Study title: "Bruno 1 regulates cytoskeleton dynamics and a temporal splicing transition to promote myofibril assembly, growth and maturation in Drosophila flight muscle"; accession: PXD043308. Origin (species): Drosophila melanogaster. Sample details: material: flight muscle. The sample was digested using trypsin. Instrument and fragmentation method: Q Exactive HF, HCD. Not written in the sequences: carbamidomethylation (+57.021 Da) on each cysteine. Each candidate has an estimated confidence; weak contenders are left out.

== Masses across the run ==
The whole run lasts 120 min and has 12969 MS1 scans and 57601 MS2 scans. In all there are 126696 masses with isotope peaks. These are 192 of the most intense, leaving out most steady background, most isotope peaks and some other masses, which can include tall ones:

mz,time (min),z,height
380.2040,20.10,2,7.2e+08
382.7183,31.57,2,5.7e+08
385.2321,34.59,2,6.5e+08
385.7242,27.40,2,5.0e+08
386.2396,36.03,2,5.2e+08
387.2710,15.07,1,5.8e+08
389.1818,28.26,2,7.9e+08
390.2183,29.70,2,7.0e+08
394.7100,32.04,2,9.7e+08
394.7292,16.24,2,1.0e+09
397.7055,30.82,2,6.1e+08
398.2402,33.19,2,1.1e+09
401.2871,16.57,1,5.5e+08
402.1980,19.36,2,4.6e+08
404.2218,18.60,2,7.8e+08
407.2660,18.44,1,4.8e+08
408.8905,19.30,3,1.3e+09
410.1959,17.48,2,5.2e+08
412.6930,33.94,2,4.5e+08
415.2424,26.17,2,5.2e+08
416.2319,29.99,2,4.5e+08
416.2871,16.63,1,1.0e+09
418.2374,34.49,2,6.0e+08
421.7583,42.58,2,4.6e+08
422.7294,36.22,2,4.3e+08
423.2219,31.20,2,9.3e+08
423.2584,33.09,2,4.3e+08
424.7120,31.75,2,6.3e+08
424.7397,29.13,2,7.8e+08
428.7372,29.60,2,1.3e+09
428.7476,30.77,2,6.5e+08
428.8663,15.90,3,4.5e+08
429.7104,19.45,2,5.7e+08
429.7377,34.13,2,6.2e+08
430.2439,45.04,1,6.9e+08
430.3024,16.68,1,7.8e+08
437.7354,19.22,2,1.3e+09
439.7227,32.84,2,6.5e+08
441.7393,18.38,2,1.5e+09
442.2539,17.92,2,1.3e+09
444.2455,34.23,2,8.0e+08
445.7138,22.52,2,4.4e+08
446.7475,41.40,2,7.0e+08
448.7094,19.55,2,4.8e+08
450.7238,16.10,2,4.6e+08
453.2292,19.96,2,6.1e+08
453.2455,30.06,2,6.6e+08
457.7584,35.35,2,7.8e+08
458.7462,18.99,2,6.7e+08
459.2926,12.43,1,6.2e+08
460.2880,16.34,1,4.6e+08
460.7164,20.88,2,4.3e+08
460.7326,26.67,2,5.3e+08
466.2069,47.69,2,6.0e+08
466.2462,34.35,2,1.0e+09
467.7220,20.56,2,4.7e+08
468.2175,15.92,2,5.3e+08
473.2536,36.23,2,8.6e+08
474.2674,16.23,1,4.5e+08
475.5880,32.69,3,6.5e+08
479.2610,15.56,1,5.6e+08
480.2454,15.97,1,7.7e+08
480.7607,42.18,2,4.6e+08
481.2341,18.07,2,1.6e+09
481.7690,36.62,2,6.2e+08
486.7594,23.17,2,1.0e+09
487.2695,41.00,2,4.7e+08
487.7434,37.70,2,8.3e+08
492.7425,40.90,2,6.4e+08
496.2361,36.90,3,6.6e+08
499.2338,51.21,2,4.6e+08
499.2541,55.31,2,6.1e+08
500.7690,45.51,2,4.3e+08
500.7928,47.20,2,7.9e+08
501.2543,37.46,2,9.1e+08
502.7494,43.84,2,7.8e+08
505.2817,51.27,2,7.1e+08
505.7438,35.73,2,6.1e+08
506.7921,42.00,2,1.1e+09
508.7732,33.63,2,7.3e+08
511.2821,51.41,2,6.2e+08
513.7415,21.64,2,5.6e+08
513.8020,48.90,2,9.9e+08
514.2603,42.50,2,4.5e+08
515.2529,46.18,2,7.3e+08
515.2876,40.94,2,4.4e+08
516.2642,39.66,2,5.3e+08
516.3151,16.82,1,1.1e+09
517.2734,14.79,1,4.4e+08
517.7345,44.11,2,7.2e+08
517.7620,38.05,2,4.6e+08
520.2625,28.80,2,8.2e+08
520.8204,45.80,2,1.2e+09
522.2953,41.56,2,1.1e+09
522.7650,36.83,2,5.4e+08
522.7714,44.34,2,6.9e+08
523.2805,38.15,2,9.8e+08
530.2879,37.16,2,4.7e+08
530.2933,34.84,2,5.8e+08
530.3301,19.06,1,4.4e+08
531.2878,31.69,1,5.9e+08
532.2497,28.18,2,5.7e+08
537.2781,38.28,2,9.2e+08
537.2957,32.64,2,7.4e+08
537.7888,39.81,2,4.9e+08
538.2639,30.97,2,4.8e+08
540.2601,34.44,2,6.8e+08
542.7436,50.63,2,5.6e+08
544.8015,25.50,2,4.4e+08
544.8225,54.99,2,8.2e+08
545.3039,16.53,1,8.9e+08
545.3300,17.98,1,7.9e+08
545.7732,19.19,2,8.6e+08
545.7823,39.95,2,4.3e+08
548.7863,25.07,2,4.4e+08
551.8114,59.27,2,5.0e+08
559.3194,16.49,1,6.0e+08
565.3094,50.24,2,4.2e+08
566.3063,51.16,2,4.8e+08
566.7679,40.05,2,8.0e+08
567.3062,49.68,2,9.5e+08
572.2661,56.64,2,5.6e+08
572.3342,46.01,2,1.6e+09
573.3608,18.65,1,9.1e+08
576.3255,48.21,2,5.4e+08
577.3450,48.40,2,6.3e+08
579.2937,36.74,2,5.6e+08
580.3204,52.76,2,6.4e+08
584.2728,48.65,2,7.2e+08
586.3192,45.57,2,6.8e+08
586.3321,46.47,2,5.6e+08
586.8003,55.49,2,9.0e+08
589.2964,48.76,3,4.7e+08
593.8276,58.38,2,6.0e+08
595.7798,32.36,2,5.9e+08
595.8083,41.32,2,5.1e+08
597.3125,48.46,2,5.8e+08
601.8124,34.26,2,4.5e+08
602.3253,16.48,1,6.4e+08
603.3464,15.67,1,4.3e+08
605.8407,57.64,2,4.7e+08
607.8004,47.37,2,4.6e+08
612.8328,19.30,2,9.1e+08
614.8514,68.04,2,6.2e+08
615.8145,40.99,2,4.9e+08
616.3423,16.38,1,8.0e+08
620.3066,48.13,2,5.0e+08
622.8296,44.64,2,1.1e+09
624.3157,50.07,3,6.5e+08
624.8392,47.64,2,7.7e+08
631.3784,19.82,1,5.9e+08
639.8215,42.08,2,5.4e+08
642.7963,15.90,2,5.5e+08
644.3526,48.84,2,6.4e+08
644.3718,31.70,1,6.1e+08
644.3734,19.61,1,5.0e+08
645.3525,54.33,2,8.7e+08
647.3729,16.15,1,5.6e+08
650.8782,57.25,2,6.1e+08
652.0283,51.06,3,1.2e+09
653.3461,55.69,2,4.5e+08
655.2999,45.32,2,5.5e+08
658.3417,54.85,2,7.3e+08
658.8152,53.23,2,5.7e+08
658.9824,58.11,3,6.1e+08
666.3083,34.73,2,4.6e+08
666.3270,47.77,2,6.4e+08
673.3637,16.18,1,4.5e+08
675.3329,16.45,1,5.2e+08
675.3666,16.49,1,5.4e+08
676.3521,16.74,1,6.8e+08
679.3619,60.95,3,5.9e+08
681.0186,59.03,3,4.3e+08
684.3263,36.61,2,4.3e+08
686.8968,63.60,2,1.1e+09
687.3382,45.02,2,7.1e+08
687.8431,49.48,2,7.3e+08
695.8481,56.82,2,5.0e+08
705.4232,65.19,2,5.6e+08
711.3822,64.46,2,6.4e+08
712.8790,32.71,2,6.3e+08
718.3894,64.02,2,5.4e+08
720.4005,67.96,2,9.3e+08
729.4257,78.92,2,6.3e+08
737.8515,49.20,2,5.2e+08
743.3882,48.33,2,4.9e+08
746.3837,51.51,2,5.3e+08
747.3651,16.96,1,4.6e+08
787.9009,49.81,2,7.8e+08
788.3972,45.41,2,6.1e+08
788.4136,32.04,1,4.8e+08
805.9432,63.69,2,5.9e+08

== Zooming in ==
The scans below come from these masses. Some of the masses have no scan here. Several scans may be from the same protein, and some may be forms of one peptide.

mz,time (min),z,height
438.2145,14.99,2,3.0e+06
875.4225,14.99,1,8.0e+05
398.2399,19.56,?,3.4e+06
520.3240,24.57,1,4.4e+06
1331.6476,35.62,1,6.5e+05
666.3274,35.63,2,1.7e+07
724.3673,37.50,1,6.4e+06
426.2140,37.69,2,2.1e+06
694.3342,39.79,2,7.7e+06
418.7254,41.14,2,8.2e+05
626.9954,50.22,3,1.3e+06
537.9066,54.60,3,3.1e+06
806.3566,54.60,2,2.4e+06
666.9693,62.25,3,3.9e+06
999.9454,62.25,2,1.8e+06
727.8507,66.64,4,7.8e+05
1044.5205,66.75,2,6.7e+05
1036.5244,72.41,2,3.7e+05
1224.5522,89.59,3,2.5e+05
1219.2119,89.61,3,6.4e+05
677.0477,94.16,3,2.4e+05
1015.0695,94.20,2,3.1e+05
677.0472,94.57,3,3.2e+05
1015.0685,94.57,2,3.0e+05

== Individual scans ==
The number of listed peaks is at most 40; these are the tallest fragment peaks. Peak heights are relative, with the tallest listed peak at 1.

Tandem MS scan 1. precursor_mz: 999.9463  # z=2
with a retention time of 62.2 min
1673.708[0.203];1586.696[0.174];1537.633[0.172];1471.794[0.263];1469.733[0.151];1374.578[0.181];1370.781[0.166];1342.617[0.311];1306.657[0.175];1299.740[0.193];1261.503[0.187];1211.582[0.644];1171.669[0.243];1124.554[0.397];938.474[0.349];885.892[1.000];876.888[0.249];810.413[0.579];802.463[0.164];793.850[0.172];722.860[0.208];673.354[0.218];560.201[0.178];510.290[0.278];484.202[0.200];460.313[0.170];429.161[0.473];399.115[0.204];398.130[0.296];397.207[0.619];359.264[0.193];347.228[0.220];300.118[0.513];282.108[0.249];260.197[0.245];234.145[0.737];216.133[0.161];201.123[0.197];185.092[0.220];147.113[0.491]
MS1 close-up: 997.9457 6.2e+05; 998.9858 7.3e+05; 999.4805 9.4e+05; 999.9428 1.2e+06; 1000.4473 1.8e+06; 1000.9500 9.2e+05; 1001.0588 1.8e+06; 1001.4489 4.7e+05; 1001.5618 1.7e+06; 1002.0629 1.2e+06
Shortlist:
- LDPSDEMSWQHYLYSK [almost certain]
Source protein: Ryanodine receptor (RyR, Q24498)
Identified fragments: 147.11 y1 | 185.09 internal PS | 201.12 a2 | 216.13 y2-H2O | 234.15 y2 | 282.11 internal DPS-H2O | 300.12 internal DPS | 397.21 y3 | 429.16 internal PSDE | 510.29 y4 | 560.20 internal PSDEM | 673.35 y5 | 793.85 y12++ | 810.41 y6 | 876.89 y14-H2O++ | 885.89 y14++ | 938.47 y7 | 1124.55 y8 | 1211.58 y9 | 1342.62 y10 | 1586.70 y12 | 1673.71 y13

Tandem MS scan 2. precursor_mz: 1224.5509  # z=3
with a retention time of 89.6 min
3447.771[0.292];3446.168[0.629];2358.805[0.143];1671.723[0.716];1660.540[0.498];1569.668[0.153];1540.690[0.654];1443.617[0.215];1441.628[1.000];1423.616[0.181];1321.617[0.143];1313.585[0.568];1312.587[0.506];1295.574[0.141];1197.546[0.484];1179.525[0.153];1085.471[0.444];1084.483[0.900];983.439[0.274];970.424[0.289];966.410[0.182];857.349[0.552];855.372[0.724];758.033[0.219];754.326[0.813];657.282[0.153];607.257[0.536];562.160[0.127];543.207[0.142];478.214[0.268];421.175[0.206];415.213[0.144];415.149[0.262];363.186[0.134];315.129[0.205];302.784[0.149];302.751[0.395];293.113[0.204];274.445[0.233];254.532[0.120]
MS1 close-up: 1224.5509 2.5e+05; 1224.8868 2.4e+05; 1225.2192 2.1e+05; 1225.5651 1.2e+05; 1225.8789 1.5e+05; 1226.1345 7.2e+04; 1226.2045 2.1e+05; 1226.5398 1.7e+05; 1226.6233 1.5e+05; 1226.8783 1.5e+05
Shortlist:
- SYYEQWLQEENVGQEVM(ox)VEDLTQTFEDSEK with an M+2 precursor [highly likely]
Source protein: Ryanodine receptor (RyR, Q24498)
Identified fragments: 293.11 internal YE | 315.13 internal GQE | 363.19 y3 | 478.21 y4 | 543.21 b4 | 607.26 y5 | 754.33 y6 | 855.37 y7 | 857.35 b6 | 966.41 y8-NH3 | 970.42 b7 | 983.44 y8 | 1084.48 y9 | 1197.55 y10 | 1295.57 y11-NH3 | 1312.59 y11 | 1313.59 y11 M+1 | 1423.62 y12-H2O | 1441.63 y12 | 1540.69 y13 | 1569.67 b12

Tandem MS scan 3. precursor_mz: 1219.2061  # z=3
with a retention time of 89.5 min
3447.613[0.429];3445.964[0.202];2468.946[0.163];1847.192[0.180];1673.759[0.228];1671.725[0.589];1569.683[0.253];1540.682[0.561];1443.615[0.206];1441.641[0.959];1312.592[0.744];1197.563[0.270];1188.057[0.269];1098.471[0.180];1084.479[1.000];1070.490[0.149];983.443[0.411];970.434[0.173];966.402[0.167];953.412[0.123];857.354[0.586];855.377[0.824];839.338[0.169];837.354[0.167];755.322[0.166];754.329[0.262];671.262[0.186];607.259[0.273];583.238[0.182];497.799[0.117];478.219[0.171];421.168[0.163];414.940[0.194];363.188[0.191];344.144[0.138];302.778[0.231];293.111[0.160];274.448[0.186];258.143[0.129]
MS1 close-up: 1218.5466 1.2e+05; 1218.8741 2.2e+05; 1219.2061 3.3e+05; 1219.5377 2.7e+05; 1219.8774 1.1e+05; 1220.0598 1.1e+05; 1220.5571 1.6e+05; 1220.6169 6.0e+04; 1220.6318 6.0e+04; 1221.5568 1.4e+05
Shortlist:
- SYYEQWLQEENVGQEVMVEDLTQTFEDSEK with an M+2 precursor [about even]
- SYYEQWLQEEN(deam)VGQEVMVEDLTQTFEDSEK with an M+1 precursor [less likely]
- SYYEQWLQEENVGQ(deam)EVMVEDLTQTFEDSEK with an M+1 precursor [less likely]
Either deamidation, or the instrument picked a heavier isotope.
Source protein: Ryanodine receptor (RyR, Q24498)
Identified fragments for the leading candidate: 258.14 y2-H2O | 344.14 internal VED | 363.19 y3 | 478.22 y4 | 607.26 y5 | 671.26 b5 | 754.33 y6 | 837.35 y7-H2O | 839.34 b6-H2O | 855.38 y7 | 857.35 b6 | 953.41 b7-NH3 | 966.40 y8-NH3 | 970.43 b7 | 983.44 y8 | 1070.49 a8 | 1084.48 y9 | 1098.47 b8 | 1197.56 y10 | 1312.59 y11 | 1441.64 y12 | 1540.68 y13 | 1569.68 b12 | 1671.73 y14

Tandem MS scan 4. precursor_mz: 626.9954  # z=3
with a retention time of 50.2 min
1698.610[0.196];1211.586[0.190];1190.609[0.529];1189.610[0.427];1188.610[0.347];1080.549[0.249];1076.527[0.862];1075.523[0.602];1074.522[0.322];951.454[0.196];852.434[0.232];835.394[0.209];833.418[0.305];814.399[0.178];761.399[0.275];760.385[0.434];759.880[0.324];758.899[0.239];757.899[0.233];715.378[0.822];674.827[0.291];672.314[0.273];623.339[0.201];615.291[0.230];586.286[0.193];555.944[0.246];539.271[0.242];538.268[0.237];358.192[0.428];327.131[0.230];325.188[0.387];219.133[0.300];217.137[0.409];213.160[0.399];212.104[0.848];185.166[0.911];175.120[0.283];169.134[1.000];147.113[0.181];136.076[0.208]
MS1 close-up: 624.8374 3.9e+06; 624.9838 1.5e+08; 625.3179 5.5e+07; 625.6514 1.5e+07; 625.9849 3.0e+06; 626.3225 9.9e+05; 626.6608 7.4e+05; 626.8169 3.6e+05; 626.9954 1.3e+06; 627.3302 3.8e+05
Shortlist:
- VLFGLHMIDHPQQQSK with an M+1 precursor [almost certain]
Source protein: Ryanodine receptor (RyR, Q24498)
Identified fragments: 147.11 y1 | 185.17 a2 | 213.16 b2 | 358.19 y6++ | 555.94 y14+++ | 674.83 y11++ | 715.38 y6 | 758.90 b13++ | 759.88 y13++ | 760.39 y13++ M+1 | 833.42 y14++ | 852.43 y7 | 1080.55 y9 | 1211.59 y10

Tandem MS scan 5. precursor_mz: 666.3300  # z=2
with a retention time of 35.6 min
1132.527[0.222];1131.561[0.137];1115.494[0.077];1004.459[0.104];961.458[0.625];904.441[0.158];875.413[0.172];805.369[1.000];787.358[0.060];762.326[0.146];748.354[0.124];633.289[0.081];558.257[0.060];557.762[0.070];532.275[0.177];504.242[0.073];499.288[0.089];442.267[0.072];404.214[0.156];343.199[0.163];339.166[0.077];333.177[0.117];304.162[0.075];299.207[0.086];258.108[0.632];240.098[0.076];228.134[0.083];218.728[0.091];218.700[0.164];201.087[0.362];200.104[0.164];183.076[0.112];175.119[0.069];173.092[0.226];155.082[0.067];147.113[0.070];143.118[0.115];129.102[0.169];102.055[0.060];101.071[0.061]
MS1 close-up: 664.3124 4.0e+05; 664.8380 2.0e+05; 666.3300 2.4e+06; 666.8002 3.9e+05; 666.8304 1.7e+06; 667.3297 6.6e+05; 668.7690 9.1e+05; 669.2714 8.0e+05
Shortlist:
- AEGLGVGSEGAAGEK [highly likely]
Source protein: Ryanodine receptor (RyR, Q24498)
Identified fragments: 102.06 Imm-E | 129.10 y1-H2O | 147.11 y1 | 173.09 a2 | 183.08 b2-H2O | 201.09 b2 | 228.13 internal GLG | 240.10 b3-H2O | 258.11 b3 | 333.18 y3 | 404.21 y4 | 532.28 y6 | 748.35 y8 | 787.36 y9-H2O | 805.37 y9 | 904.44 y10 | 961.46 y11 | 1131.56 y13
Probable co-eluting peptide: AQQELEEAEER [z=2] - 175.12 y1 | 200.10 b2 | 304.16 y2 | 504.24 y4 | 633.29 y5 | 762.33 y6 | 875.41 y7 | 1004.46 y8

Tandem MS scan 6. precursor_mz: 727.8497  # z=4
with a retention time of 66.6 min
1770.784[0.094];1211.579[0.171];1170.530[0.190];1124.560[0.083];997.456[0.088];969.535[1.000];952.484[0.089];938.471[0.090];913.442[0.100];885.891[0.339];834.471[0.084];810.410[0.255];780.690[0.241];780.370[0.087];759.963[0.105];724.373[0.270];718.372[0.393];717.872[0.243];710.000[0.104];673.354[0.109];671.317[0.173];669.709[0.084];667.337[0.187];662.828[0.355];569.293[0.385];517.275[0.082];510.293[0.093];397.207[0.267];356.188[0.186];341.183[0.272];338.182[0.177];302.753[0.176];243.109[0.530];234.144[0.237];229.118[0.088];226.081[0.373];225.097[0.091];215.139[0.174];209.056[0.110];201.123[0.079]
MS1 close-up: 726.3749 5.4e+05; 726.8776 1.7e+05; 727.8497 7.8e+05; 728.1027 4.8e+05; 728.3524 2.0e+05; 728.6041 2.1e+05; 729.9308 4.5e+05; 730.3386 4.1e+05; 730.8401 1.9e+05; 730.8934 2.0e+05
Compared with scan 1, this peptide measures about 909.49 Da heavier. The peaks in common include scan 1's y3, y4, y5, y6, y7, y8, y9 and y14++.
Shortlist:
- NQLTLPDKLDPSDEMSWQHYLYSK [almost certain]
Source protein: Ryanodine receptor (RyR, Q24498)
Identified fragments: 225.10 b2-H2O | 226.08 b2-NH3 | 234.14 y2 | 243.11 b2 | 338.18 b3-H2O | 341.18 internal PDK | 356.19 b3 | 397.21 y3 | 510.29 y4 | 569.29 internal PDKLD | 673.35 y5 | 780.37 y19+++ | 810.41 y6 | 885.89 y14++ | 938.47 y7 | 1124.56 y8 | 1211.58 y9 | 1770.78 y14

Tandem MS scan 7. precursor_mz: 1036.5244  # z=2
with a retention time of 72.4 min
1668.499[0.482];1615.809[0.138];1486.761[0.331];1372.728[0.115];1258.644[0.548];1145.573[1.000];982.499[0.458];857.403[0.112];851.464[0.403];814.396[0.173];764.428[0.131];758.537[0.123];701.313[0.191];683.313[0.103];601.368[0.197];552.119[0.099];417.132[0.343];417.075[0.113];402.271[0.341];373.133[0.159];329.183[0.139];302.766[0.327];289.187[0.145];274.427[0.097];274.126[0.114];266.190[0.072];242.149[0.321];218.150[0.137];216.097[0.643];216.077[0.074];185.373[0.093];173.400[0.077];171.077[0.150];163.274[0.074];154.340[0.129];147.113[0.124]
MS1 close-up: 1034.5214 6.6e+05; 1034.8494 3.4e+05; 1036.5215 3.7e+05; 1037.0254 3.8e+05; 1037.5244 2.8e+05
Shortlist:
- SGALQEDLLYMSYAQIAAK [almost certain]
Source protein: Ryanodine receptor (RyR, Q24498)
Identified fragments: 147.11 y1 | 216.10 b3 | 218.15 y2 | 242.15 internal LQ | 289.19 y3 | 329.18 b4 | 373.13 internal QED | 402.27 y4 | 601.37 y6 | 701.31 b7 | 764.43 y7 | 814.40 b8 | 851.46 y8 | 982.50 y9 | 1145.57 y10 | 1258.64 y11 | 1486.76 y13 | 1615.81 y14

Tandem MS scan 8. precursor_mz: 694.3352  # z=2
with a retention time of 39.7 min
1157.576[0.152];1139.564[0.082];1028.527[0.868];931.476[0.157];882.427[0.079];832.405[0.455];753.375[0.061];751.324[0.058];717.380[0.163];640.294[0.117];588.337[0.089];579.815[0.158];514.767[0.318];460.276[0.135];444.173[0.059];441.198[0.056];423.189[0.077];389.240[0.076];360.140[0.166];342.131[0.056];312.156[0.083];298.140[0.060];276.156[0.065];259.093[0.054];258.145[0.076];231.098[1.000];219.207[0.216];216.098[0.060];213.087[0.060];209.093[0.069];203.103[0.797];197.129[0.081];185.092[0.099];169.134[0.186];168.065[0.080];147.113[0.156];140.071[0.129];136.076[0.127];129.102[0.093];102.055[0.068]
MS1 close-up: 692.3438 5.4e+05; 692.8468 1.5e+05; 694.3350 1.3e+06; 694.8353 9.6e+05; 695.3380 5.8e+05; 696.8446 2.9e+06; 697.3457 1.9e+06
Shortlist:
- TEEPVDEQALEK [almost certain]
Source protein: Ryanodine receptor (RyR, Q24498)
Identified fragments: 102.06 Imm-E | 129.10 y1-H2O | 147.11 y1 | 169.13 internal PV-CO | 197.13 internal PV | 203.10 a2 | 213.09 b2-H2O | 231.10 b2 | 258.15 y2-H2O | 259.09 internal EE | 276.16 y2 | 312.16 internal PVD | 342.13 b3-H2O | 360.14 b3 | 389.24 y3 | 441.20 internal EPVD | 444.17 internal DEQA | 460.28 y4 | 514.77 y9++ | 588.34 y5 | 640.29 internal PVDEQA | 717.38 y6 | 832.41 y7 | 931.48 y8 | 1028.53 y9 | 1139.56 y10-H2O | 1157.58 y10

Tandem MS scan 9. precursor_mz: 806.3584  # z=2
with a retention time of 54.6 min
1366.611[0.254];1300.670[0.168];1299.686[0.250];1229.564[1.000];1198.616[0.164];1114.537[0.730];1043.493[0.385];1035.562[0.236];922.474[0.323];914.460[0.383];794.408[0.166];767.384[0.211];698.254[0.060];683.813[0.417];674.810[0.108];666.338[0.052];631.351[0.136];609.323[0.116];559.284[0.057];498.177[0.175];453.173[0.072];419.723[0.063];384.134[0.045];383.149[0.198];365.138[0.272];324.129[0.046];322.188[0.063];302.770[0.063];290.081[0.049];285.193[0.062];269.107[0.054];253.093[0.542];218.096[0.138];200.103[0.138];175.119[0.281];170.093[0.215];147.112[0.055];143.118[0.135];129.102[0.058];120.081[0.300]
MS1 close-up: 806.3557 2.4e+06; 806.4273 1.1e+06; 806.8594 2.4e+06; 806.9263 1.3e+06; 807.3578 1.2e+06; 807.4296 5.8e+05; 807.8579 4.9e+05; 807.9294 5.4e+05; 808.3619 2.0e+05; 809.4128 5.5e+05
Shortlist:
- NMHDAEFTCALFR [almost certain]
Source protein: Ryanodine receptor (RyR, Q24498)
Identified fragments: 120.08 Imm-F | 175.12 y1 | 218.10 a2 | 253.09 internal HD | 269.11 internal MH | 322.19 y2 | 324.13 internal HDA | 365.14 b3-H2O | 383.15 b3 | 384.13 internal MHD | 453.17 internal HDAE | 498.18 b4 | 666.34 y5 | 674.81 y11-H2O++ | 683.81 y11++ | 698.25 b6 | 767.38 y6 | 914.46 y7 | 1043.49 y8 | 1114.54 y9 | 1229.56 y10 | 1366.61 y11
Probable co-eluting peptide: AAGITYIQYSNIAAR [z=2] - 200.10 b3 | 631.35 y6 | 922.47 y8 | 1035.56 y9 | 1198.62 y10

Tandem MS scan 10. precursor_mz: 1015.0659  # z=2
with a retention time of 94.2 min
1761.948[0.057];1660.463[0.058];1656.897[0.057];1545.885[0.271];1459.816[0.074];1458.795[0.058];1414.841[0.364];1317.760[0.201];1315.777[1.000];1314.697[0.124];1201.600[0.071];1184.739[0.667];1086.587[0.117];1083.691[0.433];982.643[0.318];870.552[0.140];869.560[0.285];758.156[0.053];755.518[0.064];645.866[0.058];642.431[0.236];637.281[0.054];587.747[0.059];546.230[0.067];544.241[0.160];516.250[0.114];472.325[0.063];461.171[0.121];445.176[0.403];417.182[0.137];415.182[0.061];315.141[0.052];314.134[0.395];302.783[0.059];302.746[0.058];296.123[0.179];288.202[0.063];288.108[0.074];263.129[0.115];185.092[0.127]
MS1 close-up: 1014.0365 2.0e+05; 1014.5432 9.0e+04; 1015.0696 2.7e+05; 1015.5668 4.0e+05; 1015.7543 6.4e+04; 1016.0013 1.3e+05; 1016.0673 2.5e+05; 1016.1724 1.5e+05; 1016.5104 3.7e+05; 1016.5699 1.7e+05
Shortlist:
- GIPSEMVMTTLNLGIAILR [almost certain]
Source protein: Ryanodine receptor (RyR, Q24498)
Identified fragments: 185.09 internal PS | 288.20 y2 | 296.12 internal PSE-H2O | 314.13 internal PSE | 445.18 internal PSEM | 472.33 y4 | 544.24 internal PSEMV | 642.43 y6 | 755.52 y7 | 869.56 y8 | 982.64 y9 | 1083.69 y10 | 1184.74 y11 | 1315.78 y12 | 1414.84 y13 | 1545.89 y14 | 1761.95 y16

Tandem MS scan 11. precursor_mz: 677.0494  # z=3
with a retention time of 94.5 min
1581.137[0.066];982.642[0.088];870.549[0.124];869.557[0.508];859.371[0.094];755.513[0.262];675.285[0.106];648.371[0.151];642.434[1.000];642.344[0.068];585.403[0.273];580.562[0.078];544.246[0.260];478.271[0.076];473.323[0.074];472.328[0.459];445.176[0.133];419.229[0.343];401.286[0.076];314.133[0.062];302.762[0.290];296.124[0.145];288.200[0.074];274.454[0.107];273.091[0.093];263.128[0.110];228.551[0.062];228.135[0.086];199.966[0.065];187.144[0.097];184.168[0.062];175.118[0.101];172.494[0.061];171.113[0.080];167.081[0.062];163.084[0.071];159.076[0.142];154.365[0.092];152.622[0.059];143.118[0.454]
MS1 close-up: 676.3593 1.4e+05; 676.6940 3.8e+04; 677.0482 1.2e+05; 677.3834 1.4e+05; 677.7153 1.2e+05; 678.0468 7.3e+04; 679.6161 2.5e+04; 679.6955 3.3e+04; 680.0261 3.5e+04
The same neutral mass as scan 10, in a different charge state and at about the same time. Recurring here: that scan's y2, y4, y6, y7, y8 and y9.
Shortlist:
- GIPSEMVMTTLNLGIAILR [highly likely]
Source protein: Ryanodine receptor (RyR, Q24498)
Identified fragments: 143.12 a2 | 171.11 b2 | 175.12 y1 | 228.14 internal LN | 288.20 y2 | 296.12 internal PSE-H2O | 314.13 internal PSE | 401.29 y3 | 445.18 internal PSEM | 472.33 y4 | 544.25 internal PSEMV | 585.40 y5 | 642.43 y6 | 675.29 internal PSEMVM | 755.51 y7 | 869.56 y8 | 982.64 y9

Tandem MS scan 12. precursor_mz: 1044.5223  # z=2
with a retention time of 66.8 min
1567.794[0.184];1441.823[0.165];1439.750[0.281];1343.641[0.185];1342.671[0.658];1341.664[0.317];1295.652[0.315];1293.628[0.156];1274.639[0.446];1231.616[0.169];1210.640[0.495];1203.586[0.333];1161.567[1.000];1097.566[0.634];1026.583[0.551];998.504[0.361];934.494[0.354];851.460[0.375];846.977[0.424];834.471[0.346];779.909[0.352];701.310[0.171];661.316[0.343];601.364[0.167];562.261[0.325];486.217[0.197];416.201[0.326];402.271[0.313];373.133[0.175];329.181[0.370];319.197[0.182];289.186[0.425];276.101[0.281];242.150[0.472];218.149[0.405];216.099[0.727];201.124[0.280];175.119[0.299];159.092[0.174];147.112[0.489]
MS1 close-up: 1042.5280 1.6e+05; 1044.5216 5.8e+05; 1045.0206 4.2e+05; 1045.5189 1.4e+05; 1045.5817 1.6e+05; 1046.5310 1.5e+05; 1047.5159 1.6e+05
Against scan 7, this peptide measures about 16.00 Da heavier. Recurring here: scan 7's b4, b7, y1, y2, y3, y4, y6 and y8. Shifted by that mass: that scan's y9 to 998.50, y10 to 1161.57, y11 to 1274.64.
Shortlist:
- SGALQEDLLYM(ox)SYAQIAAK [almost certain]
Source protein: Ryanodine receptor (RyR, Q24498)
Identified fragments: 147.11 y1 | 201.12 y2-NH3 | 216.10 b3 | 218.15 y2 | 242.15 internal GAL | 289.19 y3 | 329.18 b4 | 373.13 internal QED | 402.27 y4 | 486.22 internal LQED | 601.36 y6 | 701.31 b7 | 851.46 y8 | 934.49 y9-CH4SO | 998.50 y9 | 1097.57 y10-CH4SO | 1161.57 y10 | 1210.64 y11-CH4SO | 1274.64 y11 | 1567.79 y14-CH4SO

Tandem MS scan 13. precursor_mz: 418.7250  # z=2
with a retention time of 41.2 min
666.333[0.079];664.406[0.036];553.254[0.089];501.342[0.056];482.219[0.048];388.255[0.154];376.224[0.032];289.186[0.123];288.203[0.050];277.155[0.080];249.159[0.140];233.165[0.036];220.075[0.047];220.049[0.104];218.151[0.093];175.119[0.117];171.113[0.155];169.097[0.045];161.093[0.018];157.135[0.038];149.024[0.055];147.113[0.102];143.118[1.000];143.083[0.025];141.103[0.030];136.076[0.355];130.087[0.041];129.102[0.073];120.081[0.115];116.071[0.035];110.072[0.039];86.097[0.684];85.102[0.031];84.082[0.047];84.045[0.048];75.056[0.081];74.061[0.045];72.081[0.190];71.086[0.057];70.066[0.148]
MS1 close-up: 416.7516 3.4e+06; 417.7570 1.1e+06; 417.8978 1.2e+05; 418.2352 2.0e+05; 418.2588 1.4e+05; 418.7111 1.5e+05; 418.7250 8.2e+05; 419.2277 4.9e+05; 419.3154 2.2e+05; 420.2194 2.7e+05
Shortlist:
- AVIACFR [highly likely]
Source protein: Ryanodine receptor (RyR, Q24498)
Identified fragments: 72.08 Imm-V | 86.10 Imm-L/I | 120.08 Imm-F | 143.12 a2 | 171.11 b2 | 175.12 y1 | 482.22 y3 | 553.25 y4 | 666.33 y5
Probable co-eluting peptide: GIYIVAAK [z=2] - 147.11 y1 | 218.15 y2 | 289.19 y3 | 388.26 y4 | 501.34 y5 | 664.41 y6

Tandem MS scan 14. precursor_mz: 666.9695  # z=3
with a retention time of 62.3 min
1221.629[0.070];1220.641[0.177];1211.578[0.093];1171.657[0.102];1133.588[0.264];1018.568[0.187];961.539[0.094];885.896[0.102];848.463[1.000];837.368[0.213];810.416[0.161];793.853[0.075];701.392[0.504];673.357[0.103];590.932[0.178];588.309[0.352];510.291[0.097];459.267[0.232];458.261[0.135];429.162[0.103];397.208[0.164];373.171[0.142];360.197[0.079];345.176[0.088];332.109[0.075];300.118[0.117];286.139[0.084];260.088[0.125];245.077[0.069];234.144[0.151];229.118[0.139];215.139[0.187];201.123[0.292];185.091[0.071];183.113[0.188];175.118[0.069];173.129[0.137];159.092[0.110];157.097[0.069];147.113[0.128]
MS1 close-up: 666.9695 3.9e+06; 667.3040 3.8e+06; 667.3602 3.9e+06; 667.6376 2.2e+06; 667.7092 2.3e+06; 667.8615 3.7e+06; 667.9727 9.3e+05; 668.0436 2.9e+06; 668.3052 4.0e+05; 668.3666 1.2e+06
Same neutral mass as scan 1, in a different charge state and at about the same time. Shared peaks include that scan's y2, y3, y4, y5, y6, y9, y12++ and y14++.
Shortlist:
- LDPSDEMSWQHYLYSK [almost certain]
Source protein: Ryanodine receptor (RyR, Q24498)
Identified fragments: 147.11 y1 | 159.09 Imm-W | 201.12 a2 | 229.12 b2 | 234.14 y2 | 300.12 internal DPS | 332.11 internal SDE | 397.21 y3 | 429.16 internal PSDE | 510.29 y4 | 590.93 y14+++ | 673.36 y5 | 793.85 y12++ | 810.42 y6 | 837.37 y13++ | 885.90 y14++ | 1211.58 y9
Probable co-eluting peptide: LSDGLFLEVANR [z=2] - 175.12 y1 | 360.20 y3 | 373.17 b4 | 459.27 y4 | 588.31 y5 | 701.39 y6 | 848.46 y7 | 1018.57 y9 | 1133.59 y10

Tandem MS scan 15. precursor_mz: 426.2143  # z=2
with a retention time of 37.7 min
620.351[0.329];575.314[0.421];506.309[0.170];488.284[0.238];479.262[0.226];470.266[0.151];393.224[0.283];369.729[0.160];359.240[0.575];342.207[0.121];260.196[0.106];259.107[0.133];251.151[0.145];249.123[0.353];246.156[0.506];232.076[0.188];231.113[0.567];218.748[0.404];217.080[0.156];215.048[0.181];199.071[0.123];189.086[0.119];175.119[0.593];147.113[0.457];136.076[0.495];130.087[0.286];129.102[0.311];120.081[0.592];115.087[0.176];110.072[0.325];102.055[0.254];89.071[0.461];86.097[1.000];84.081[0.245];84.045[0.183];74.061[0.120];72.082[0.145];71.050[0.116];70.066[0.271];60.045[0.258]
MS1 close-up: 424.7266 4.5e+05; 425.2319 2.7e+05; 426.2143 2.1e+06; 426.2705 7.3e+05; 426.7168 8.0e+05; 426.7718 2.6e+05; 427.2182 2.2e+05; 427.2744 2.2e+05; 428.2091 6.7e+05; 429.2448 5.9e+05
Shortlist:
- ACNIFAR [almost certain]
Source protein: Ryanodine receptor (RyR, Q24498)
Identified fragments: 86.10 Imm-L/I | 120.08 Imm-F | 175.12 y1 | 232.08 b2 | 246.16 y2 | 393.22 y3 | 506.31 y4 | 620.35 y5

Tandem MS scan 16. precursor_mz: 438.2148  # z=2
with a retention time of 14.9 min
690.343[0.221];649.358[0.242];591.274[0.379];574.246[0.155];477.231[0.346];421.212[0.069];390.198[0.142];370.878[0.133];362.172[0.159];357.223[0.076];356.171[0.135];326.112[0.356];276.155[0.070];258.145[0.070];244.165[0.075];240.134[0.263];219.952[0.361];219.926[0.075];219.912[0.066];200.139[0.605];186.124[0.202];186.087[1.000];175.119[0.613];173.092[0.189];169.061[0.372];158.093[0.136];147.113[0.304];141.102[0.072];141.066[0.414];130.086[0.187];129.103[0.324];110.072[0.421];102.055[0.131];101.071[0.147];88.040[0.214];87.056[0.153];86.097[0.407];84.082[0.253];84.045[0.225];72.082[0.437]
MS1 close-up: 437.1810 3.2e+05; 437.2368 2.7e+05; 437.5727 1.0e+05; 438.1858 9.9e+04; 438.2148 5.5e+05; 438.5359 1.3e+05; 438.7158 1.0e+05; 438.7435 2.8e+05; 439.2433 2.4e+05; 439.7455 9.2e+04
Shortlist:
- ANVNSNEK [almost certain]
Source protein: Ryanodine receptor (RyR, Q24498)
Identified fragments: 72.08 Imm-V | 84.05 Imm-E-H2O | 84.08 Imm-K-NH3 | 87.06 Imm-N | 102.06 Imm-E | 129.10 y1-H2O | 130.09 y1-NH3 | 147.11 y1 | 158.09 a2 | 169.06 b2-NH3 | 186.09 b2 | 258.15 y2-H2O | 276.16 y2 | 390.20 y3 | 477.23 y4 | 574.25 y5-NH3 | 591.27 y5 | 690.34 y6

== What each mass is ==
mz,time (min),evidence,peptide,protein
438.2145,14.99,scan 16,ANVNSNEK,RyR
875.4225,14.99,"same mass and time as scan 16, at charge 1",ANVNSNEK,RyR
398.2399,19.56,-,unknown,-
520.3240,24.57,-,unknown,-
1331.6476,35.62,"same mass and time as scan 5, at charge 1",AEGLGVGSEGAAGEK,RyR
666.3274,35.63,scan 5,AEGLGVGSEGAAGEK,RyR
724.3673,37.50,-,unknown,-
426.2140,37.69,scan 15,ACNIFAR,RyR
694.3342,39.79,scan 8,TEEPVDEQALEK,RyR
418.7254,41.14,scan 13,AVIACFR,RyR
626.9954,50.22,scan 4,VLFGLHMIDHPQQQSK with an M+1 precursor,RyR
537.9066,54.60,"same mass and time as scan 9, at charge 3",NMHDAEFTCALFR,RyR
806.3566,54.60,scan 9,NMHDAEFTCALFR,RyR
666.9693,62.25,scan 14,LDPSDEMSWQHYLYSK,RyR
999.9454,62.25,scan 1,LDPSDEMSWQHYLYSK,RyR
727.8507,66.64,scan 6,NQLTLPDKLDPSDEMSWQHYLYSK,RyR
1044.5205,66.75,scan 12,SGALQEDLLYM(ox)SYAQIAAK,RyR
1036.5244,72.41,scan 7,SGALQEDLLYMSYAQIAAK,RyR
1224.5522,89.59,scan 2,SYYEQWLQEENVGQEVM(ox)VEDLTQTFEDSEK with an M+2 precursor,RyR
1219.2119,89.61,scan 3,SYYEQWLQEENVGQEVMVEDLTQTFEDSEK with an M+2 precursor (uncertain),RyR
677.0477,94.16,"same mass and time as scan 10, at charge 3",GIPSEMVMTTLNLGIAILR,RyR
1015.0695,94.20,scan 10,GIPSEMVMTTLNLGIAILR,RyR
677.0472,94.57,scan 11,GIPSEMVMTTLNLGIAILR,RyR
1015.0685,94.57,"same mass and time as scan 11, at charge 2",GIPSEMVMTTLNLGIAILR,RyR

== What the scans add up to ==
- Scans 1, 2, 3, 4, 5, 6, 7, 8, 9, 10, 11, 12, 13, 14, 15 and 16: 12 peptides of Ryanodine receptor (RyR, Q24498). These scans cover residues 3667-3690, 3694-3713, 3731-3746, 3760-3766, 3778-3814, 3845-3863, 3924-3942 and 3989-4016 of its 5127 residues.